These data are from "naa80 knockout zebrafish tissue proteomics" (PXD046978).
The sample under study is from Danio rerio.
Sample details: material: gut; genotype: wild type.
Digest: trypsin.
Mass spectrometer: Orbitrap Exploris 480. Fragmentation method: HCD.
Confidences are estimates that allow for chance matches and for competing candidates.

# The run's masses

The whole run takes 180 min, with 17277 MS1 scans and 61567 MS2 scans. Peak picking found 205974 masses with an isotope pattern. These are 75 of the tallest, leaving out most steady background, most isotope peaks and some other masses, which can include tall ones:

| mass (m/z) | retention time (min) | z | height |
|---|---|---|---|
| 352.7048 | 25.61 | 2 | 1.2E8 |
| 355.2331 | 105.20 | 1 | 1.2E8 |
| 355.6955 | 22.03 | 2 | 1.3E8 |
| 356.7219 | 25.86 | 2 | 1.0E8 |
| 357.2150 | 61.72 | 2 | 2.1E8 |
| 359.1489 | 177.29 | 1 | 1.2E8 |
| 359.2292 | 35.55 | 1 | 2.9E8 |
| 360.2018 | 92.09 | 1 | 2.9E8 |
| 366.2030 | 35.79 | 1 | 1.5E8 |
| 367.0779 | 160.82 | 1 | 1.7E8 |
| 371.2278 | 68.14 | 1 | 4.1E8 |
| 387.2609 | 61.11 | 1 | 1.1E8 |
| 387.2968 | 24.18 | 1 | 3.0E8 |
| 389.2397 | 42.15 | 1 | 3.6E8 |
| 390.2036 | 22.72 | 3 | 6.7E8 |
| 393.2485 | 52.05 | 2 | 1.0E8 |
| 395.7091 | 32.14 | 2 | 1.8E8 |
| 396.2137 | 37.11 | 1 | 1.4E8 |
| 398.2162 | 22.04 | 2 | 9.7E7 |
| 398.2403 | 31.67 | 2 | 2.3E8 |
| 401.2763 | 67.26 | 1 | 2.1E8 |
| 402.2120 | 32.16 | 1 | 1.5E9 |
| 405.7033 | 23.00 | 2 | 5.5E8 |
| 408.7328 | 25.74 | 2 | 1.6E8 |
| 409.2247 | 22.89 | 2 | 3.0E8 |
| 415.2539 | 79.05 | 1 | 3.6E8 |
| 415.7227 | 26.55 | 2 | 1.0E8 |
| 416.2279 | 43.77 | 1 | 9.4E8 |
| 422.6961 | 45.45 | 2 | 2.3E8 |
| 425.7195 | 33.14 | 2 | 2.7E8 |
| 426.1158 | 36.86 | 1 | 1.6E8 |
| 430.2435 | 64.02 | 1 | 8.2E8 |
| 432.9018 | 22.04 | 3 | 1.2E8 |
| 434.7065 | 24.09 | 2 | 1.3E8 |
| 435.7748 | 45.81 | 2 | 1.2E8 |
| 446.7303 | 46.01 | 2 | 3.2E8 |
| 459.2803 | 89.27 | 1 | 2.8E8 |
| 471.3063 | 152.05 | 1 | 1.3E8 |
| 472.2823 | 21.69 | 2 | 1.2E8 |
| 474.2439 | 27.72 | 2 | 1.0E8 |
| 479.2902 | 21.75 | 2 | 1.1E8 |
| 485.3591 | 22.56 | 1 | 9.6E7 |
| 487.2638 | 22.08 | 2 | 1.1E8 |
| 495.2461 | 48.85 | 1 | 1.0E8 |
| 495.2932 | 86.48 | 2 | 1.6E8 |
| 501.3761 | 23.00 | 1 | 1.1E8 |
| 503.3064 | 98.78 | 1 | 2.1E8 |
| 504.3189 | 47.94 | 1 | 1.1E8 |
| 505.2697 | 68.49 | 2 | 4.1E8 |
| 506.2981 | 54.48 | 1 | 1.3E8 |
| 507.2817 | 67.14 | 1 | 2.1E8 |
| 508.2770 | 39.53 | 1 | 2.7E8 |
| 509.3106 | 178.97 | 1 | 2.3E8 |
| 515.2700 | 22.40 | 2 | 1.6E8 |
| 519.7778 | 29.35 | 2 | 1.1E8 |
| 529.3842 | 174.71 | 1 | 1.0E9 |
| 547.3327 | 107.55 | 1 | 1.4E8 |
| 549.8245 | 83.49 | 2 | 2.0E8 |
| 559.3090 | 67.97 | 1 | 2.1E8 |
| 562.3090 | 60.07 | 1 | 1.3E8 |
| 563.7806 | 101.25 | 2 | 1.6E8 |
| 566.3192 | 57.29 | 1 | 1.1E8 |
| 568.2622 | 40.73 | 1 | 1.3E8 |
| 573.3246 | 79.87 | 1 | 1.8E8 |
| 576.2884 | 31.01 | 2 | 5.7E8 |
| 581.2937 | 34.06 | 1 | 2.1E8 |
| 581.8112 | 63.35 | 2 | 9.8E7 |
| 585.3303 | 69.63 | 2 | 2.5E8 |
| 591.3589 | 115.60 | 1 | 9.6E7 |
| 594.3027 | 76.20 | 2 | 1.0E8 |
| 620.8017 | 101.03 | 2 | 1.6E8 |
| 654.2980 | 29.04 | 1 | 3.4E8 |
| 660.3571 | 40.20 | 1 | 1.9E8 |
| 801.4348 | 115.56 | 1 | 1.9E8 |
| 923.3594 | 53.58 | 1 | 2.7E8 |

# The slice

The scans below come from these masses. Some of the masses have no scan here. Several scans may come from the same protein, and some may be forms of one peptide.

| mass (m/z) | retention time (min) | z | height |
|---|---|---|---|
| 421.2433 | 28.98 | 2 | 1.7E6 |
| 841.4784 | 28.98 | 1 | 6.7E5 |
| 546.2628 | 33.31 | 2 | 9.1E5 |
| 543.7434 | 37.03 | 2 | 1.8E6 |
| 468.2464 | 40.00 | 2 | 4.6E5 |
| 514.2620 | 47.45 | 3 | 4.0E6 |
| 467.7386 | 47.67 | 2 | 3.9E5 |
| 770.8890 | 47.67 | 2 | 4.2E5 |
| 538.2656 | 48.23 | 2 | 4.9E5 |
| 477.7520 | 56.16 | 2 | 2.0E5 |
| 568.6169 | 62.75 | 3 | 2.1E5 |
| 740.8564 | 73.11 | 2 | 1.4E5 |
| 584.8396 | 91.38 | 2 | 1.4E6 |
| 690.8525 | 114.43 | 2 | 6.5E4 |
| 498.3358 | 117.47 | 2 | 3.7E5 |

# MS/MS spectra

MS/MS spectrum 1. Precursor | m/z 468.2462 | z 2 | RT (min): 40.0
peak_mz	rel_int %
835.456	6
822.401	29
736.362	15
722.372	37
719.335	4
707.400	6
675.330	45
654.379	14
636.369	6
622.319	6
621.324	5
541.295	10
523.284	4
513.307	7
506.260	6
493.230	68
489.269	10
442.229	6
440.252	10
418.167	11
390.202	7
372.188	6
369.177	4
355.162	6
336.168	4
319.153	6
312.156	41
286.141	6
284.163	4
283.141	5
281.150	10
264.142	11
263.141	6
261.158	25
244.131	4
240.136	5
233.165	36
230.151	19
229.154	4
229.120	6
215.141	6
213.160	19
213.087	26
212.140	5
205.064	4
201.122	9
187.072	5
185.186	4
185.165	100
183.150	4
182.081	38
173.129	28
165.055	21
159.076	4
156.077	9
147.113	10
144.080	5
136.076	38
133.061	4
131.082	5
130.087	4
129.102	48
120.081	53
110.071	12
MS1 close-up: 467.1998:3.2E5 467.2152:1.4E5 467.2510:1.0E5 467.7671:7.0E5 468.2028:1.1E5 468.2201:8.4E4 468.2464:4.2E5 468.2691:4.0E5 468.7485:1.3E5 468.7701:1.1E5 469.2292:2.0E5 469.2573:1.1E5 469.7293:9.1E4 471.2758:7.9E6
What each peak is: 147.113 is y1 +K, 390.202 is y3 +EN, 489.269 is y4 +V, 822.401 is y7 +FGE, 261.158 is b2 +LF, 675.330 is b6, 129.102 is y1-18, 130.087 is y1-17, 244.131 is y2-17, 372.188 is y3-18, 233.165 is a2, 286.141 is internal GEV, 120.081 is immonium F
Rank 1: LFGEVENK
Assignment confidence: 0.99
Protein: Insulin-degrading enzyme (ide, A0A8M2BGX2)

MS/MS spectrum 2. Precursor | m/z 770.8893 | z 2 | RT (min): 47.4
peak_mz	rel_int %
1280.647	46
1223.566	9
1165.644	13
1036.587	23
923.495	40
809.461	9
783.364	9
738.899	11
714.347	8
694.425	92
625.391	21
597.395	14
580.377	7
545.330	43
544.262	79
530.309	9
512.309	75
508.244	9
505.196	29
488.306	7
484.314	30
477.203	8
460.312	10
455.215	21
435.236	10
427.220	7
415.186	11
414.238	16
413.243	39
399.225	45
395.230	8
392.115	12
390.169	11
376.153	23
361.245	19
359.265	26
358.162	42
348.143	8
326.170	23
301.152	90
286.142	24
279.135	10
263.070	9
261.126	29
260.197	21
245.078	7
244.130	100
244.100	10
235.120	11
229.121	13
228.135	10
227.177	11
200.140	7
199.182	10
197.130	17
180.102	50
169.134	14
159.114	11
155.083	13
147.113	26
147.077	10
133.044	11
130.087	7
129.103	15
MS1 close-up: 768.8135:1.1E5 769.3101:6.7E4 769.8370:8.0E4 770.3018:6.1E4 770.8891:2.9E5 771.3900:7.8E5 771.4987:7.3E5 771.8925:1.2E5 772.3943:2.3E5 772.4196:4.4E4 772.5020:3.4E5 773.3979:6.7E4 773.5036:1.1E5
What each peak is: 147.113 is y1 +K, 260.197 is y2 +I, 361.245 is y3 +T, 460.312 is y4 +V, 694.425 is y6 +PH, 923.495 is y8 +ND, 1036.587 is y9 +I, 1280.647 is y11 +DE, 714.347 is y12^2 +M(ox), 261.126 is b2 +LM(ox), 376.153 is b3 +D, 505.196 is b4 +E, 129.103 is y1-18, 130.087 is y1-17, 197.130 is b2-64, 477.203 is a4, 358.162 is internal DEI, 392.115 is internal M(ox)DE, 435.236 is internal PHVT
Rank 1: LM(ox)DEINDPHVTIK
Assignment confidence: 0.99
Protein: Cytochrome c oxidase subunit 2 (mt-co2, Q9MIY7)

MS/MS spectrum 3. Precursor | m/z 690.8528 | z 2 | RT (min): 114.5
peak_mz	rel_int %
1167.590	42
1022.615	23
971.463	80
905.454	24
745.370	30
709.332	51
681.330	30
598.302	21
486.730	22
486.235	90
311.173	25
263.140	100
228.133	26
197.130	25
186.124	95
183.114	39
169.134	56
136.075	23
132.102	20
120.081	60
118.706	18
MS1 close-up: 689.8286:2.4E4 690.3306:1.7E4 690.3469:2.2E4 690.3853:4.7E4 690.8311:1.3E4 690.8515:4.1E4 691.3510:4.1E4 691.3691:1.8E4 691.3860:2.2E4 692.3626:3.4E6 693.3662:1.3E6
What each peak is: 263.140 is y2 +PF, 598.302 is y5 +PTH, 745.370 is y6 +F, 971.463 is y8 +PE, 486.235 is y8^2, 1167.590 is y10 +PV, 311.173 is b3 +NVP, 186.124 is a2, 169.134 is internal VP-28, 197.130 is internal VP, 709.332 is internal PEFPTH, 120.081 is immonium F
Rank 1: NVPVPEFPTHPF
Assignment confidence: 0.99
Protein: Insulin-degrading enzyme (ide, A0A8M2BGX2)

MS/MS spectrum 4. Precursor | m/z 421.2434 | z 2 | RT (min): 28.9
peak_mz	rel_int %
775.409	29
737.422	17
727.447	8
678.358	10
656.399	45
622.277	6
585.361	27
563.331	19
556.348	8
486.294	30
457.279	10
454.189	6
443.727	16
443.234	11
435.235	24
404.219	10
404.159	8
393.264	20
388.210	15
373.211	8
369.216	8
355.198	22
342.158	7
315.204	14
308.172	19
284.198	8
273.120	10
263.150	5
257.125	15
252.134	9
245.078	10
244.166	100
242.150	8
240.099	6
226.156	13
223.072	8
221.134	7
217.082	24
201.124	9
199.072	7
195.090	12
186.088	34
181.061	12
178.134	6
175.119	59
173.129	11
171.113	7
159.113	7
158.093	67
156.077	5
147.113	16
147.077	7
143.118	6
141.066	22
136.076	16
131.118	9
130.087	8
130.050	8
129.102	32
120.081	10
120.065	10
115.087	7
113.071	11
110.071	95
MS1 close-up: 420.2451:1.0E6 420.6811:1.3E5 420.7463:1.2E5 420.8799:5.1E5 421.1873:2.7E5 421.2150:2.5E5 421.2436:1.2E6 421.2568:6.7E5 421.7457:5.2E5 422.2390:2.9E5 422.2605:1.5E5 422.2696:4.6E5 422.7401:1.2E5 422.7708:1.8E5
What each peak is: 147.113 is y1 +K, 244.166 is y2 +P, 373.211 is y3 +E, 486.294 is y4 +L, 585.361 is y5 +V, 656.399 is y6 +A, 186.088 is b2 +NA, 257.125 is b3 +A, 129.102 is y1-18, 130.087 is y1-17, 226.156 is y2-18, 355.198 is y3-18, 240.099 is b3-17, 158.093 is a2, 242.150 is internal AAV, 284.198 is internal AVL
Rank 1: NAAVLEPK
Assignment confidence: 0.99
Protein: Galactocerebrosidase (galc, Q5SNX7)
Probably mixed in: DELQPDKPYR (3+), giving 175.119 is y1, 245.078 is b2, 435.235 is y3, 563.331 is y4, 678.358 is y5, 775.409 is y6

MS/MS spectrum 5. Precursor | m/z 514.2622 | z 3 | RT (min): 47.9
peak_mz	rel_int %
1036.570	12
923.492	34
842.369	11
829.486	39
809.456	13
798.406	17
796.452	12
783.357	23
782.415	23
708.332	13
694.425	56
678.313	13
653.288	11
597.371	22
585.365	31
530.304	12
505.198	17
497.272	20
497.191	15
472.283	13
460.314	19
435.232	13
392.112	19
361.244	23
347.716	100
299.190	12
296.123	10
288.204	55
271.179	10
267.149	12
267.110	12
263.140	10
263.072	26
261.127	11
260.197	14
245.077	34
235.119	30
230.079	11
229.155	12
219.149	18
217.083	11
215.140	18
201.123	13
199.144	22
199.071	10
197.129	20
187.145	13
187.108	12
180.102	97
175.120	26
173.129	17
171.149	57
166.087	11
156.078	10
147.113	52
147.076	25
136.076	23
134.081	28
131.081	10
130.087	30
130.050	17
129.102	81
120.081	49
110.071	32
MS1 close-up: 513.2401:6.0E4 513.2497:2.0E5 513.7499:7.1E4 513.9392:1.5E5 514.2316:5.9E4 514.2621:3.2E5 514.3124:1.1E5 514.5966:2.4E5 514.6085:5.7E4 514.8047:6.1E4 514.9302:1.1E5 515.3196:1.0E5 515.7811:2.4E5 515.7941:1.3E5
The same neutral mass as scan 2, in a different charge state and at about the same time. Recurring here: that scan's b4, y1, y2, y3, y4, y6, y8 and y9.
What each peak is: 147.113 is y1 +K, 260.197 is y2 +I, 361.244 is y3 +T, 460.314 is y4 +V, 597.371 is y5 +H, 299.190 is y5^2, 694.425 is y6 +P, 347.716 is y6^2, 809.456 is y7 +D, 923.492 is y8 +N, 1036.570 is y9 +I, 261.127 is b2 +LM(ox), 505.198 is b4 +DE, 129.102 is y1-18, 130.087 is y1-17, 197.129 is b2-64, 783.357 is b7-64, 392.112 is internal M(ox)DE, 435.232 is internal PHVT, 110.071 is immonium H
Rank 1: LM(ox)DEINDPHVTIK
Assignment confidence: 0.99
Protein: Cytochrome c oxidase subunit 2 (mt-co2, Q9MIY7)

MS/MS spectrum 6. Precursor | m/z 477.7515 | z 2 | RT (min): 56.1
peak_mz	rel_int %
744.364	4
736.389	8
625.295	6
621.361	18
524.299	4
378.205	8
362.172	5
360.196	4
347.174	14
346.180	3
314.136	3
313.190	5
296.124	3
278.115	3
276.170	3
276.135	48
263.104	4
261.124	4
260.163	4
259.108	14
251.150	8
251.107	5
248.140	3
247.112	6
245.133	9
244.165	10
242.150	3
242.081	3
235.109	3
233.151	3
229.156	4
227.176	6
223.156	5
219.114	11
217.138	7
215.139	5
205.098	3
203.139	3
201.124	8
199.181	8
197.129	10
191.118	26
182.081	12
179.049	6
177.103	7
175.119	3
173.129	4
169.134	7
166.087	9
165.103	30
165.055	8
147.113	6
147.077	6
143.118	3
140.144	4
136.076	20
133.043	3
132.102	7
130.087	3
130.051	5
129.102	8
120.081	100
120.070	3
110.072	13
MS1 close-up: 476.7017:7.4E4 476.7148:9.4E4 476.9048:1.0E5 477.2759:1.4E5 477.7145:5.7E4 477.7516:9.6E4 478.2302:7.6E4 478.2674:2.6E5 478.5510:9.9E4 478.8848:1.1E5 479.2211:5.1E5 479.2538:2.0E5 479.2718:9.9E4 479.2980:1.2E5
What each peak is: 147.113 is y1 +K, 621.361 is y5, 736.389 is y6 +D, 219.114 is b2 +AF, 129.102 is y1-18, 130.087 is y1-17, 191.118 is a2, 296.124 is internal DPT-18, 314.136 is internal DPT, 362.172 is internal PTY, 378.205 is internal TYI, 120.081 is immonium F, 136.076 is immonium Y
Rank 1: AFDPTYIK
Assignment confidence: 0.90
Protein: Galactocerebrosidase (galc, Q5SNX7)

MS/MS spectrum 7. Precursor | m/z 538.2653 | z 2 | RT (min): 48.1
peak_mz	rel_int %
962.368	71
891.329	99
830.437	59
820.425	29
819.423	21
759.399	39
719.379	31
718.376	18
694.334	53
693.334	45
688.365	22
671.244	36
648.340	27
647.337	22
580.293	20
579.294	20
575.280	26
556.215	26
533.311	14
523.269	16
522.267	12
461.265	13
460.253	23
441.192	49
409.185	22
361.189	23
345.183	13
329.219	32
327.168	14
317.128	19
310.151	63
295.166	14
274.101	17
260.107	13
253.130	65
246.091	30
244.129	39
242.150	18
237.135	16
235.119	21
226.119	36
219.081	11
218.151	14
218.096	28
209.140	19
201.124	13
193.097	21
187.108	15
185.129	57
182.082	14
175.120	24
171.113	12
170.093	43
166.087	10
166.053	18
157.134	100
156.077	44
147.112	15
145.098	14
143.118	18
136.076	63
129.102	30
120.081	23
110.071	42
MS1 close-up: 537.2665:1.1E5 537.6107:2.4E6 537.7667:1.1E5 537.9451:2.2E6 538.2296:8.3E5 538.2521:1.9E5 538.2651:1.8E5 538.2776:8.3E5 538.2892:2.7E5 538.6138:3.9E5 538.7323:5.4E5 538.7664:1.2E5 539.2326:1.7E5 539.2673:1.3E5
What each peak is: 175.120 is y1 +R, 361.189 is y3 +AD, 460.253 is y4 +V, 575.280 is y5 +D, 688.365 is y6 +I, 759.399 is y7 +A, 830.437 is y8 +A, 246.091 is b2 +NM, 317.128 is b3 +A, 218.096 is a2
Rank 1: NMAAIDVADR
Assignment confidence: 0.99
Protein: CDP-diacylglycerol--inositol 3-phosphatidyltransferase (cdipt, Q6NYP5)
Probably mixed in: HVGDLGNVTADASGVAK (3+), giving 147.112 is y1, 218.151 is y2, 237.135 is b2, 409.185 is b4, 522.267 is b5, 579.294 is b6, 647.337 is y7, 693.334 is b7, 718.376 is y8, 819.423 is y9

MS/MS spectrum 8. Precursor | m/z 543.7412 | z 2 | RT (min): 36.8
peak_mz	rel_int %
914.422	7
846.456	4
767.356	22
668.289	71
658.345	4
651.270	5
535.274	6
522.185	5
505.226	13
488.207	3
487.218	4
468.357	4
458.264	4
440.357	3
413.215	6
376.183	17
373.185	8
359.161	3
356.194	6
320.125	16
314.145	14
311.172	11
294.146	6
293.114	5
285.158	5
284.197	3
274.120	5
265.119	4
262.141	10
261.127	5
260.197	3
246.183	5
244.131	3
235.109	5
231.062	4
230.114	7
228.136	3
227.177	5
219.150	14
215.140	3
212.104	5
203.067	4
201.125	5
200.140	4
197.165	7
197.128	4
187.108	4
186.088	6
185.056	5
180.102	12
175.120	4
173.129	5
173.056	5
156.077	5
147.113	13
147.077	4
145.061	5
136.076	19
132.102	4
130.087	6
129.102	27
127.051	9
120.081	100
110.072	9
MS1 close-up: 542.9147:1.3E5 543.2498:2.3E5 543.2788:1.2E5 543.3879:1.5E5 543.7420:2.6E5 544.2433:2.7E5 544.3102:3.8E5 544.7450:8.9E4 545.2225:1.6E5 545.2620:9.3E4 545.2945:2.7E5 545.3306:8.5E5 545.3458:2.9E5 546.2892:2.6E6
What each peak is: 147.113 is y1 +K, 262.141 is y2 +D, 376.183 is y3 +N, 505.226 is y4 +E, 668.289 is y5 +Y, 767.356 is y6 +V, 914.422 is y7 +F, 173.056 is b2 +GD, 320.125 is b3 +F, 129.102 is y1-18, 130.087 is y1-17, 244.131 is y2-18, 359.161 is y3-17, 487.218 is y4-18, 145.061 is a2, 265.119 is internal YE-28, 293.114 is internal YE, 522.185 is internal YEND, 120.081 is immonium F, 136.076 is immonium Y
Rank 1: GDFVYENDK
Assignment confidence: 0.98
Protein: Probable imidazolonepropionase (amdhd1, Q7SXK5)

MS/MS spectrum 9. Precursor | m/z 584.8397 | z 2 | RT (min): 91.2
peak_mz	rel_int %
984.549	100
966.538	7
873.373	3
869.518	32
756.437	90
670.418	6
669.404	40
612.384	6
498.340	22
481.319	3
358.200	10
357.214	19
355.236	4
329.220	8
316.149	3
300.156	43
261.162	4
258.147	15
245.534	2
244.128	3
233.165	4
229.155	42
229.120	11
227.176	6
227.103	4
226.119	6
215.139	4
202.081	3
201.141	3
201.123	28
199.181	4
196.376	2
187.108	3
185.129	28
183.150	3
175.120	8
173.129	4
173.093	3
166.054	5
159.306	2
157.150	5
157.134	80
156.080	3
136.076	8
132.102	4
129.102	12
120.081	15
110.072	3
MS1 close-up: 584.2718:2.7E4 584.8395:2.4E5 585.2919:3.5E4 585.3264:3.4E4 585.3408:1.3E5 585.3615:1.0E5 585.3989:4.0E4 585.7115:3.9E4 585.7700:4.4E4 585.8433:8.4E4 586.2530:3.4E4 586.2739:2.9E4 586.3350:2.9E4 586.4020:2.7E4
What each peak is: 175.120 is y1 +R, 498.340 is y4 +PIL, 612.384 is y5 +N, 669.404 is y6 +G, 756.437 is y7 +S, 869.518 is y8 +L, 984.549 is y9 +D, 185.129 is b2 +AI, 300.156 is b3 +D, 966.538 is y9-18, 157.134 is a2, 173.129 is internal LS-28, 199.181 is internal IL-28, 201.123 is internal LS, 227.176 is internal IL, 229.120 is internal ID, 258.147 is internal LSG, 316.149 is internal DLS
Rank 1: AIDLSGNPILR
Assignment confidence: 0.99
Protein: CDP-diacylglycerol--inositol 3-phosphatidyltransferase (cdipt, Q6NYP5)

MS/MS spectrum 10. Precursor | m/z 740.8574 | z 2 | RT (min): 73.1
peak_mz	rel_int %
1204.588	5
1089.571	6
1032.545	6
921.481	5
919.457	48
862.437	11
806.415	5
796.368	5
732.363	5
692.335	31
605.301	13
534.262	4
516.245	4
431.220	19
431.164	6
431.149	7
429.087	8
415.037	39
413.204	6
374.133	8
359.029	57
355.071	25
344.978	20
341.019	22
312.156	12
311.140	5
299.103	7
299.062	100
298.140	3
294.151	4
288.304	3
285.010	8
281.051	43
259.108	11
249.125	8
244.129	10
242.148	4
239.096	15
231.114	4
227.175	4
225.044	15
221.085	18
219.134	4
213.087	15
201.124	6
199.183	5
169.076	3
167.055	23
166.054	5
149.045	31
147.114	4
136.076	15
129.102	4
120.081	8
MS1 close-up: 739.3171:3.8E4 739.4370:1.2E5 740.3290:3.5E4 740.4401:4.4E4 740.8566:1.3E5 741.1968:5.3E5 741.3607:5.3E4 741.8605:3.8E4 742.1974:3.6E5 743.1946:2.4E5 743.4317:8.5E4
What each peak is: 605.301 is y7, 692.335 is y8 +S, 862.437 is y10 +GL, 919.457 is y11 +G, 1032.545 is y12 +I, 1089.571 is y13 +G, 1204.588 is y14 +D, 259.108 is b2-18, 374.133 is b3-18, 431.149 is b4-18, 249.125 is a2, 120.081 is immonium F
Rank 1: EFDGIGGLSGGGATSR
Assignment confidence: 0.90
Protein: Galactocerebrosidase (galc, Q5SNX7)

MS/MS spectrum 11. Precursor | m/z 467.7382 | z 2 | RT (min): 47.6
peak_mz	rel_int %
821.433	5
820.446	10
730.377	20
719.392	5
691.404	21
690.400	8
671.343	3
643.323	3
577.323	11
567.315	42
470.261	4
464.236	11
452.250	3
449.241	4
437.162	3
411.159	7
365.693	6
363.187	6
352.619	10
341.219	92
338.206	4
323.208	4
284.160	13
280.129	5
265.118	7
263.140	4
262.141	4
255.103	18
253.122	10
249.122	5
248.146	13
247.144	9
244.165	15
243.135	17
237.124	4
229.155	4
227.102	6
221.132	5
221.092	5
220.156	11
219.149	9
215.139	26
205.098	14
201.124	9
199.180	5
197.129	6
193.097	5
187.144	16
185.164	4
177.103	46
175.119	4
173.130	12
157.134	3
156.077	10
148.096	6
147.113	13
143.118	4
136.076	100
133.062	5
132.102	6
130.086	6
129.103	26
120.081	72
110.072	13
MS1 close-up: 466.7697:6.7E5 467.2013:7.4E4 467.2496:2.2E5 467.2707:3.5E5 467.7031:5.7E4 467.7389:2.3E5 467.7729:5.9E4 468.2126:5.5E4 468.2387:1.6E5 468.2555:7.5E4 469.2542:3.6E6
What each peak is: 147.113 is y1 +K, 244.165 is y2 +P, 341.219 is y3 +P, 470.261 is y4 +E, 567.315 is y5 +P, 284.160 is y5^2, 730.377 is y6 +Y, 365.693 is y6^2, 205.098 is b2 +GF, 129.103 is y1-18, 130.086 is y1-17, 323.208 is y3-18, 452.250 is y4-18, 177.103 is a2, 227.102 is internal PE, 120.081 is immonium F, 136.076 is immonium Y
Rank 1: GFYPEPPK
Assignment confidence: 0.99
Protein: Galactocerebrosidase (galc, Q5SNX7)

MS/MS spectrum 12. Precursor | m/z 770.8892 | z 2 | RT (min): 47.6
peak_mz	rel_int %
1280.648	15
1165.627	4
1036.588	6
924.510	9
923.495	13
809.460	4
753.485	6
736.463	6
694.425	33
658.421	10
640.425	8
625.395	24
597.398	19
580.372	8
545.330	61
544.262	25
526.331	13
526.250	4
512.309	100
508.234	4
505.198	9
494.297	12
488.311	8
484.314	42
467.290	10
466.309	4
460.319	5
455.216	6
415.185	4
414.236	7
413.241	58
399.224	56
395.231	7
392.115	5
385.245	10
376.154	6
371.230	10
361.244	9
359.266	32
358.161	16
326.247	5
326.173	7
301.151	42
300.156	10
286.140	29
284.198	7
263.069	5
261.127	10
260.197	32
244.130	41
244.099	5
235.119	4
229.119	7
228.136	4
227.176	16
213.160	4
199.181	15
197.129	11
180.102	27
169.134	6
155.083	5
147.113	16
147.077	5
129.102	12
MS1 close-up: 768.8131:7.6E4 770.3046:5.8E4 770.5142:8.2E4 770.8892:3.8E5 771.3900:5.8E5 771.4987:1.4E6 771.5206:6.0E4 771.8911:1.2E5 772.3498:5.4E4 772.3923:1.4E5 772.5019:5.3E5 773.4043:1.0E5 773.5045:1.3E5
The same precursor as scan 2 and at about the same time. Recurring here: that scan's y1, y2, y3, y4, y6, y8, y9 and y11.
What each peak is: 147.113 is y1 +K, 260.197 is y2 +I, 361.244 is y3 +T, 460.319 is y4 +V, 694.425 is y6 +PH, 809.460 is y7 +D, 923.495 is y8 +N, 1036.588 is y9 +I, 1165.627 is y10 +E, 1280.648 is y11 +D, 261.127 is b2 +LM(ox), 376.154 is b3 +D, 505.198 is b4 +E, 129.102 is y1-18, 197.129 is b2-64
Rank 1: LM(ox)DEINDPHVTIK
Assignment confidence: 0.99
Protein: Cytochrome c oxidase subunit 2 (mt-co2, Q9MIY7)

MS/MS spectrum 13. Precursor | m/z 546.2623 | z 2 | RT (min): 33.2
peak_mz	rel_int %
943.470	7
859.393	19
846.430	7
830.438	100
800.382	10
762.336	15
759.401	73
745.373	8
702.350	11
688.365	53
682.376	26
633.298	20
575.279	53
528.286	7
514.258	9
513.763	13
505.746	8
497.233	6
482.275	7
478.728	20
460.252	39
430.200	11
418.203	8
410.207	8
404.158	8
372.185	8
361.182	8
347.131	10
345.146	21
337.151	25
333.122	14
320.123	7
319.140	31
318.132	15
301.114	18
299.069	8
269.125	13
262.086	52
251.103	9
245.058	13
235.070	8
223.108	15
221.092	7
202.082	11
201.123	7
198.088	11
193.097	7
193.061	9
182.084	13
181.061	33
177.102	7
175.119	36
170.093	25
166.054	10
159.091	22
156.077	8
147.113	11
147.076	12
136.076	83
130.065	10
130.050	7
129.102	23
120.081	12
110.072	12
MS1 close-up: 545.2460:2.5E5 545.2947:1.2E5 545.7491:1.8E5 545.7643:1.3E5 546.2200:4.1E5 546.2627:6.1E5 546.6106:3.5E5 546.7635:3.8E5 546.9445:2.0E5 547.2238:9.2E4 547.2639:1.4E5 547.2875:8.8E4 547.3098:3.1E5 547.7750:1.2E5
Compared with scan 7, this peptide measures about 15.99 Da heavier. Recurring here: that scan's y1, y3, y4, y5, y6, y7 and y8. Moved by the same mass: scan 7's b2 to 262.086, b3 to 333.122.
What each peak is: 175.119 is y1 +R, 361.182 is y3 +AD, 460.252 is y4 +V, 575.279 is y5 +D, 688.365 is y6 +I, 759.401 is y7 +A, 830.438 is y8 +A, 262.086 is b2 +NM(ox), 333.122 is b3 +A, 404.158 is b4 +A, 198.088 is b2-64, 245.058 is b2-17, 269.125 is b3-64
Rank 1: NM(ox)AAIDVADR
Assignment confidence: 0.99
Protein: CDP-diacylglycerol--inositol 3-phosphatidyltransferase (cdipt, Q6NYP5)
Probably mixed in: KVEPLDPPEGSAAGDR (3+), giving 418.203 is y4, 633.298 is y7, 682.376 is b6, 762.336 is y8, 859.393 is y9

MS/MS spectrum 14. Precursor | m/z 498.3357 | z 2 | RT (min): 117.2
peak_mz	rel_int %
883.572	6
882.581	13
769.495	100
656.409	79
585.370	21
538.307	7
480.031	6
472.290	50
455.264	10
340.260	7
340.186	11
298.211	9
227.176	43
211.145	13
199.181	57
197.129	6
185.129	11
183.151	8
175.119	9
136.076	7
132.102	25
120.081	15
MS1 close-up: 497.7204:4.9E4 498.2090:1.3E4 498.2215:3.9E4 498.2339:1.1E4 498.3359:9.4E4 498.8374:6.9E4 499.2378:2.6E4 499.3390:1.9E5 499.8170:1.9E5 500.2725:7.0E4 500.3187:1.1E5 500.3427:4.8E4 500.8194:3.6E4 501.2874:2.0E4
What each peak is: 175.119 is y1 +R, 472.290 is y4 +PSL, 585.370 is y5 +L, 656.409 is y6 +A, 769.495 is y7 +I, 882.581 is y8 +L, 227.176 is b2 +IL, 340.260 is b3 +I, 455.264 is y4-17, 199.181 is a2, 183.151 is internal LP-28, 185.129 is internal IA, 211.145 is internal LP, 298.211 is internal LIA
Rank 1: ILIALPSLR
Assignment confidence: 0.99
Protein: Cytochrome c oxidase subunit 2 (mt-co2, Q9MIY7)

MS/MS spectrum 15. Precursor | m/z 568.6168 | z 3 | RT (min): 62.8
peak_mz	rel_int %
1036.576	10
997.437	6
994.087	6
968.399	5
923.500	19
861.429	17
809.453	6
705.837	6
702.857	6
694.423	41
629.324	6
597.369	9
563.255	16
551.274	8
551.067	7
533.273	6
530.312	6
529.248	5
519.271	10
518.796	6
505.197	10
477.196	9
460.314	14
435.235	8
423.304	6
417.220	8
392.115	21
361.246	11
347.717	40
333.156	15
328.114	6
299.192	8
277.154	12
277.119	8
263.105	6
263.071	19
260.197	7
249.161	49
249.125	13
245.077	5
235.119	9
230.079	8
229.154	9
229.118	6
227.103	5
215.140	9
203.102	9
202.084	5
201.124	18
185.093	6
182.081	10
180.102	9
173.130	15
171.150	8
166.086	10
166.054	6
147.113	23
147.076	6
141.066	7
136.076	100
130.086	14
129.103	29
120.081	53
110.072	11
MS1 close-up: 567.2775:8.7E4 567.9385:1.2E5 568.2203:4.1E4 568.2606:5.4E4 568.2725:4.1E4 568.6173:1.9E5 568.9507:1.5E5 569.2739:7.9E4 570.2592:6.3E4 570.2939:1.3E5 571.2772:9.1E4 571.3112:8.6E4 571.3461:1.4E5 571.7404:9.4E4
Relative to scan 5, the neutral mass is about 163.06 Da heavier. Shared peaks include that scan's y4, y5, y5^2, y6, y6^2, y7, y8 and y9.
What each peak is: 147.113 is y1 +K, 260.197 is y2 +I, 361.246 is y3 +T, 460.314 is y4 +V, 597.369 is y5 +H, 299.192 is y5^2, 694.423 is y6 +P, 347.717 is y6^2, 809.453 is y7 +D, 923.500 is y8 +N, 1036.576 is y9 +I, 518.796 is y9^2, 277.154 is b2 +YL, 129.103 is y1-18, 130.086 is y1-17, 705.837 is y12-17^2, 249.161 is a2, 173.130 is internal VT-28, 201.124 is internal VT, 202.084 is internal ND-28, 215.140 is internal TI, 230.079 is internal ND, 235.119 is internal PH, 245.077 is internal DE, 263.071 is internal M(ox)D, 392.115 is internal M(ox)DE, 435.235 is internal PHVT, 505.197 is internal LM(ox)DE, 110.072 is immonium H, 136.076 is immonium Y
Rank 1: YLM(ox)DEINDPHVTIK
Assignment confidence: 0.99
Protein: Cytochrome c oxidase subunit 2 (mt-co2, Q9MIY7)

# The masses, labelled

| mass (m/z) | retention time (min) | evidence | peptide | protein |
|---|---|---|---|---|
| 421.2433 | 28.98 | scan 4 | NAAVLEPK | galc |
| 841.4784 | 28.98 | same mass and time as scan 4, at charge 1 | NAAVLEPK | galc |
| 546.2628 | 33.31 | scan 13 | NM(ox)AAIDVADR | cdipt |
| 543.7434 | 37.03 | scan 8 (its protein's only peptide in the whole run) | GDFVYENDK | amdhd1 (rests on one peptide) |
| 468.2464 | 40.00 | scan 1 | LFGEVENK | ide |
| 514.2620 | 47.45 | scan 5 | LM(ox)DEINDPHVTIK | mt-co2 |
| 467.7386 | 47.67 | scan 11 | GFYPEPPK | galc |
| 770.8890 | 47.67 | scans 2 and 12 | LM(ox)DEINDPHVTIK | mt-co2 |
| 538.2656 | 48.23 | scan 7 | NMAAIDVADR | cdipt |
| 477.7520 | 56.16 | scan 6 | AFDPTYIK | galc |
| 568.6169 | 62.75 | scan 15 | YLM(ox)DEINDPHVTIK | mt-co2 |
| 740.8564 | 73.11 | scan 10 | EFDGIGGLSGGGATSR | galc |
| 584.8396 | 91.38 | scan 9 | AIDLSGNPILR | cdipt |
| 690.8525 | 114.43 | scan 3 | NVPVPEFPTHPF | ide |
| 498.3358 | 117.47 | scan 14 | ILIALPSLR | mt-co2 |

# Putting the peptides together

- Scans 1 and 3: 2 peptides of Insulin-degrading enzyme (ide, A0A8M2BGX2). These scans cover residues 253-272 of its 998 residues.
- Scans 2, 5, 12, 14 and 15: 3 peptides of Cytochrome c oxidase subunit 2 (mt-co2, Q9MIY7). These scans cover residues 74-82 and 85-98 of its 230 residues.
- Scans 4, 6, 10 and 11: 4 peptides of Galactocerebrosidase (galc, Q5SNX7). These scans cover residues 32-47, 178-185, 451-458 and 629-636 of its 660 residues.
- Scans 7, 9 and 13: 2 peptides of CDP-diacylglycerol--inositol 3-phosphatidyltransferase (cdipt, Q6NYP5). These scans cover residues 122-132 and 196-205 of its 213 residues.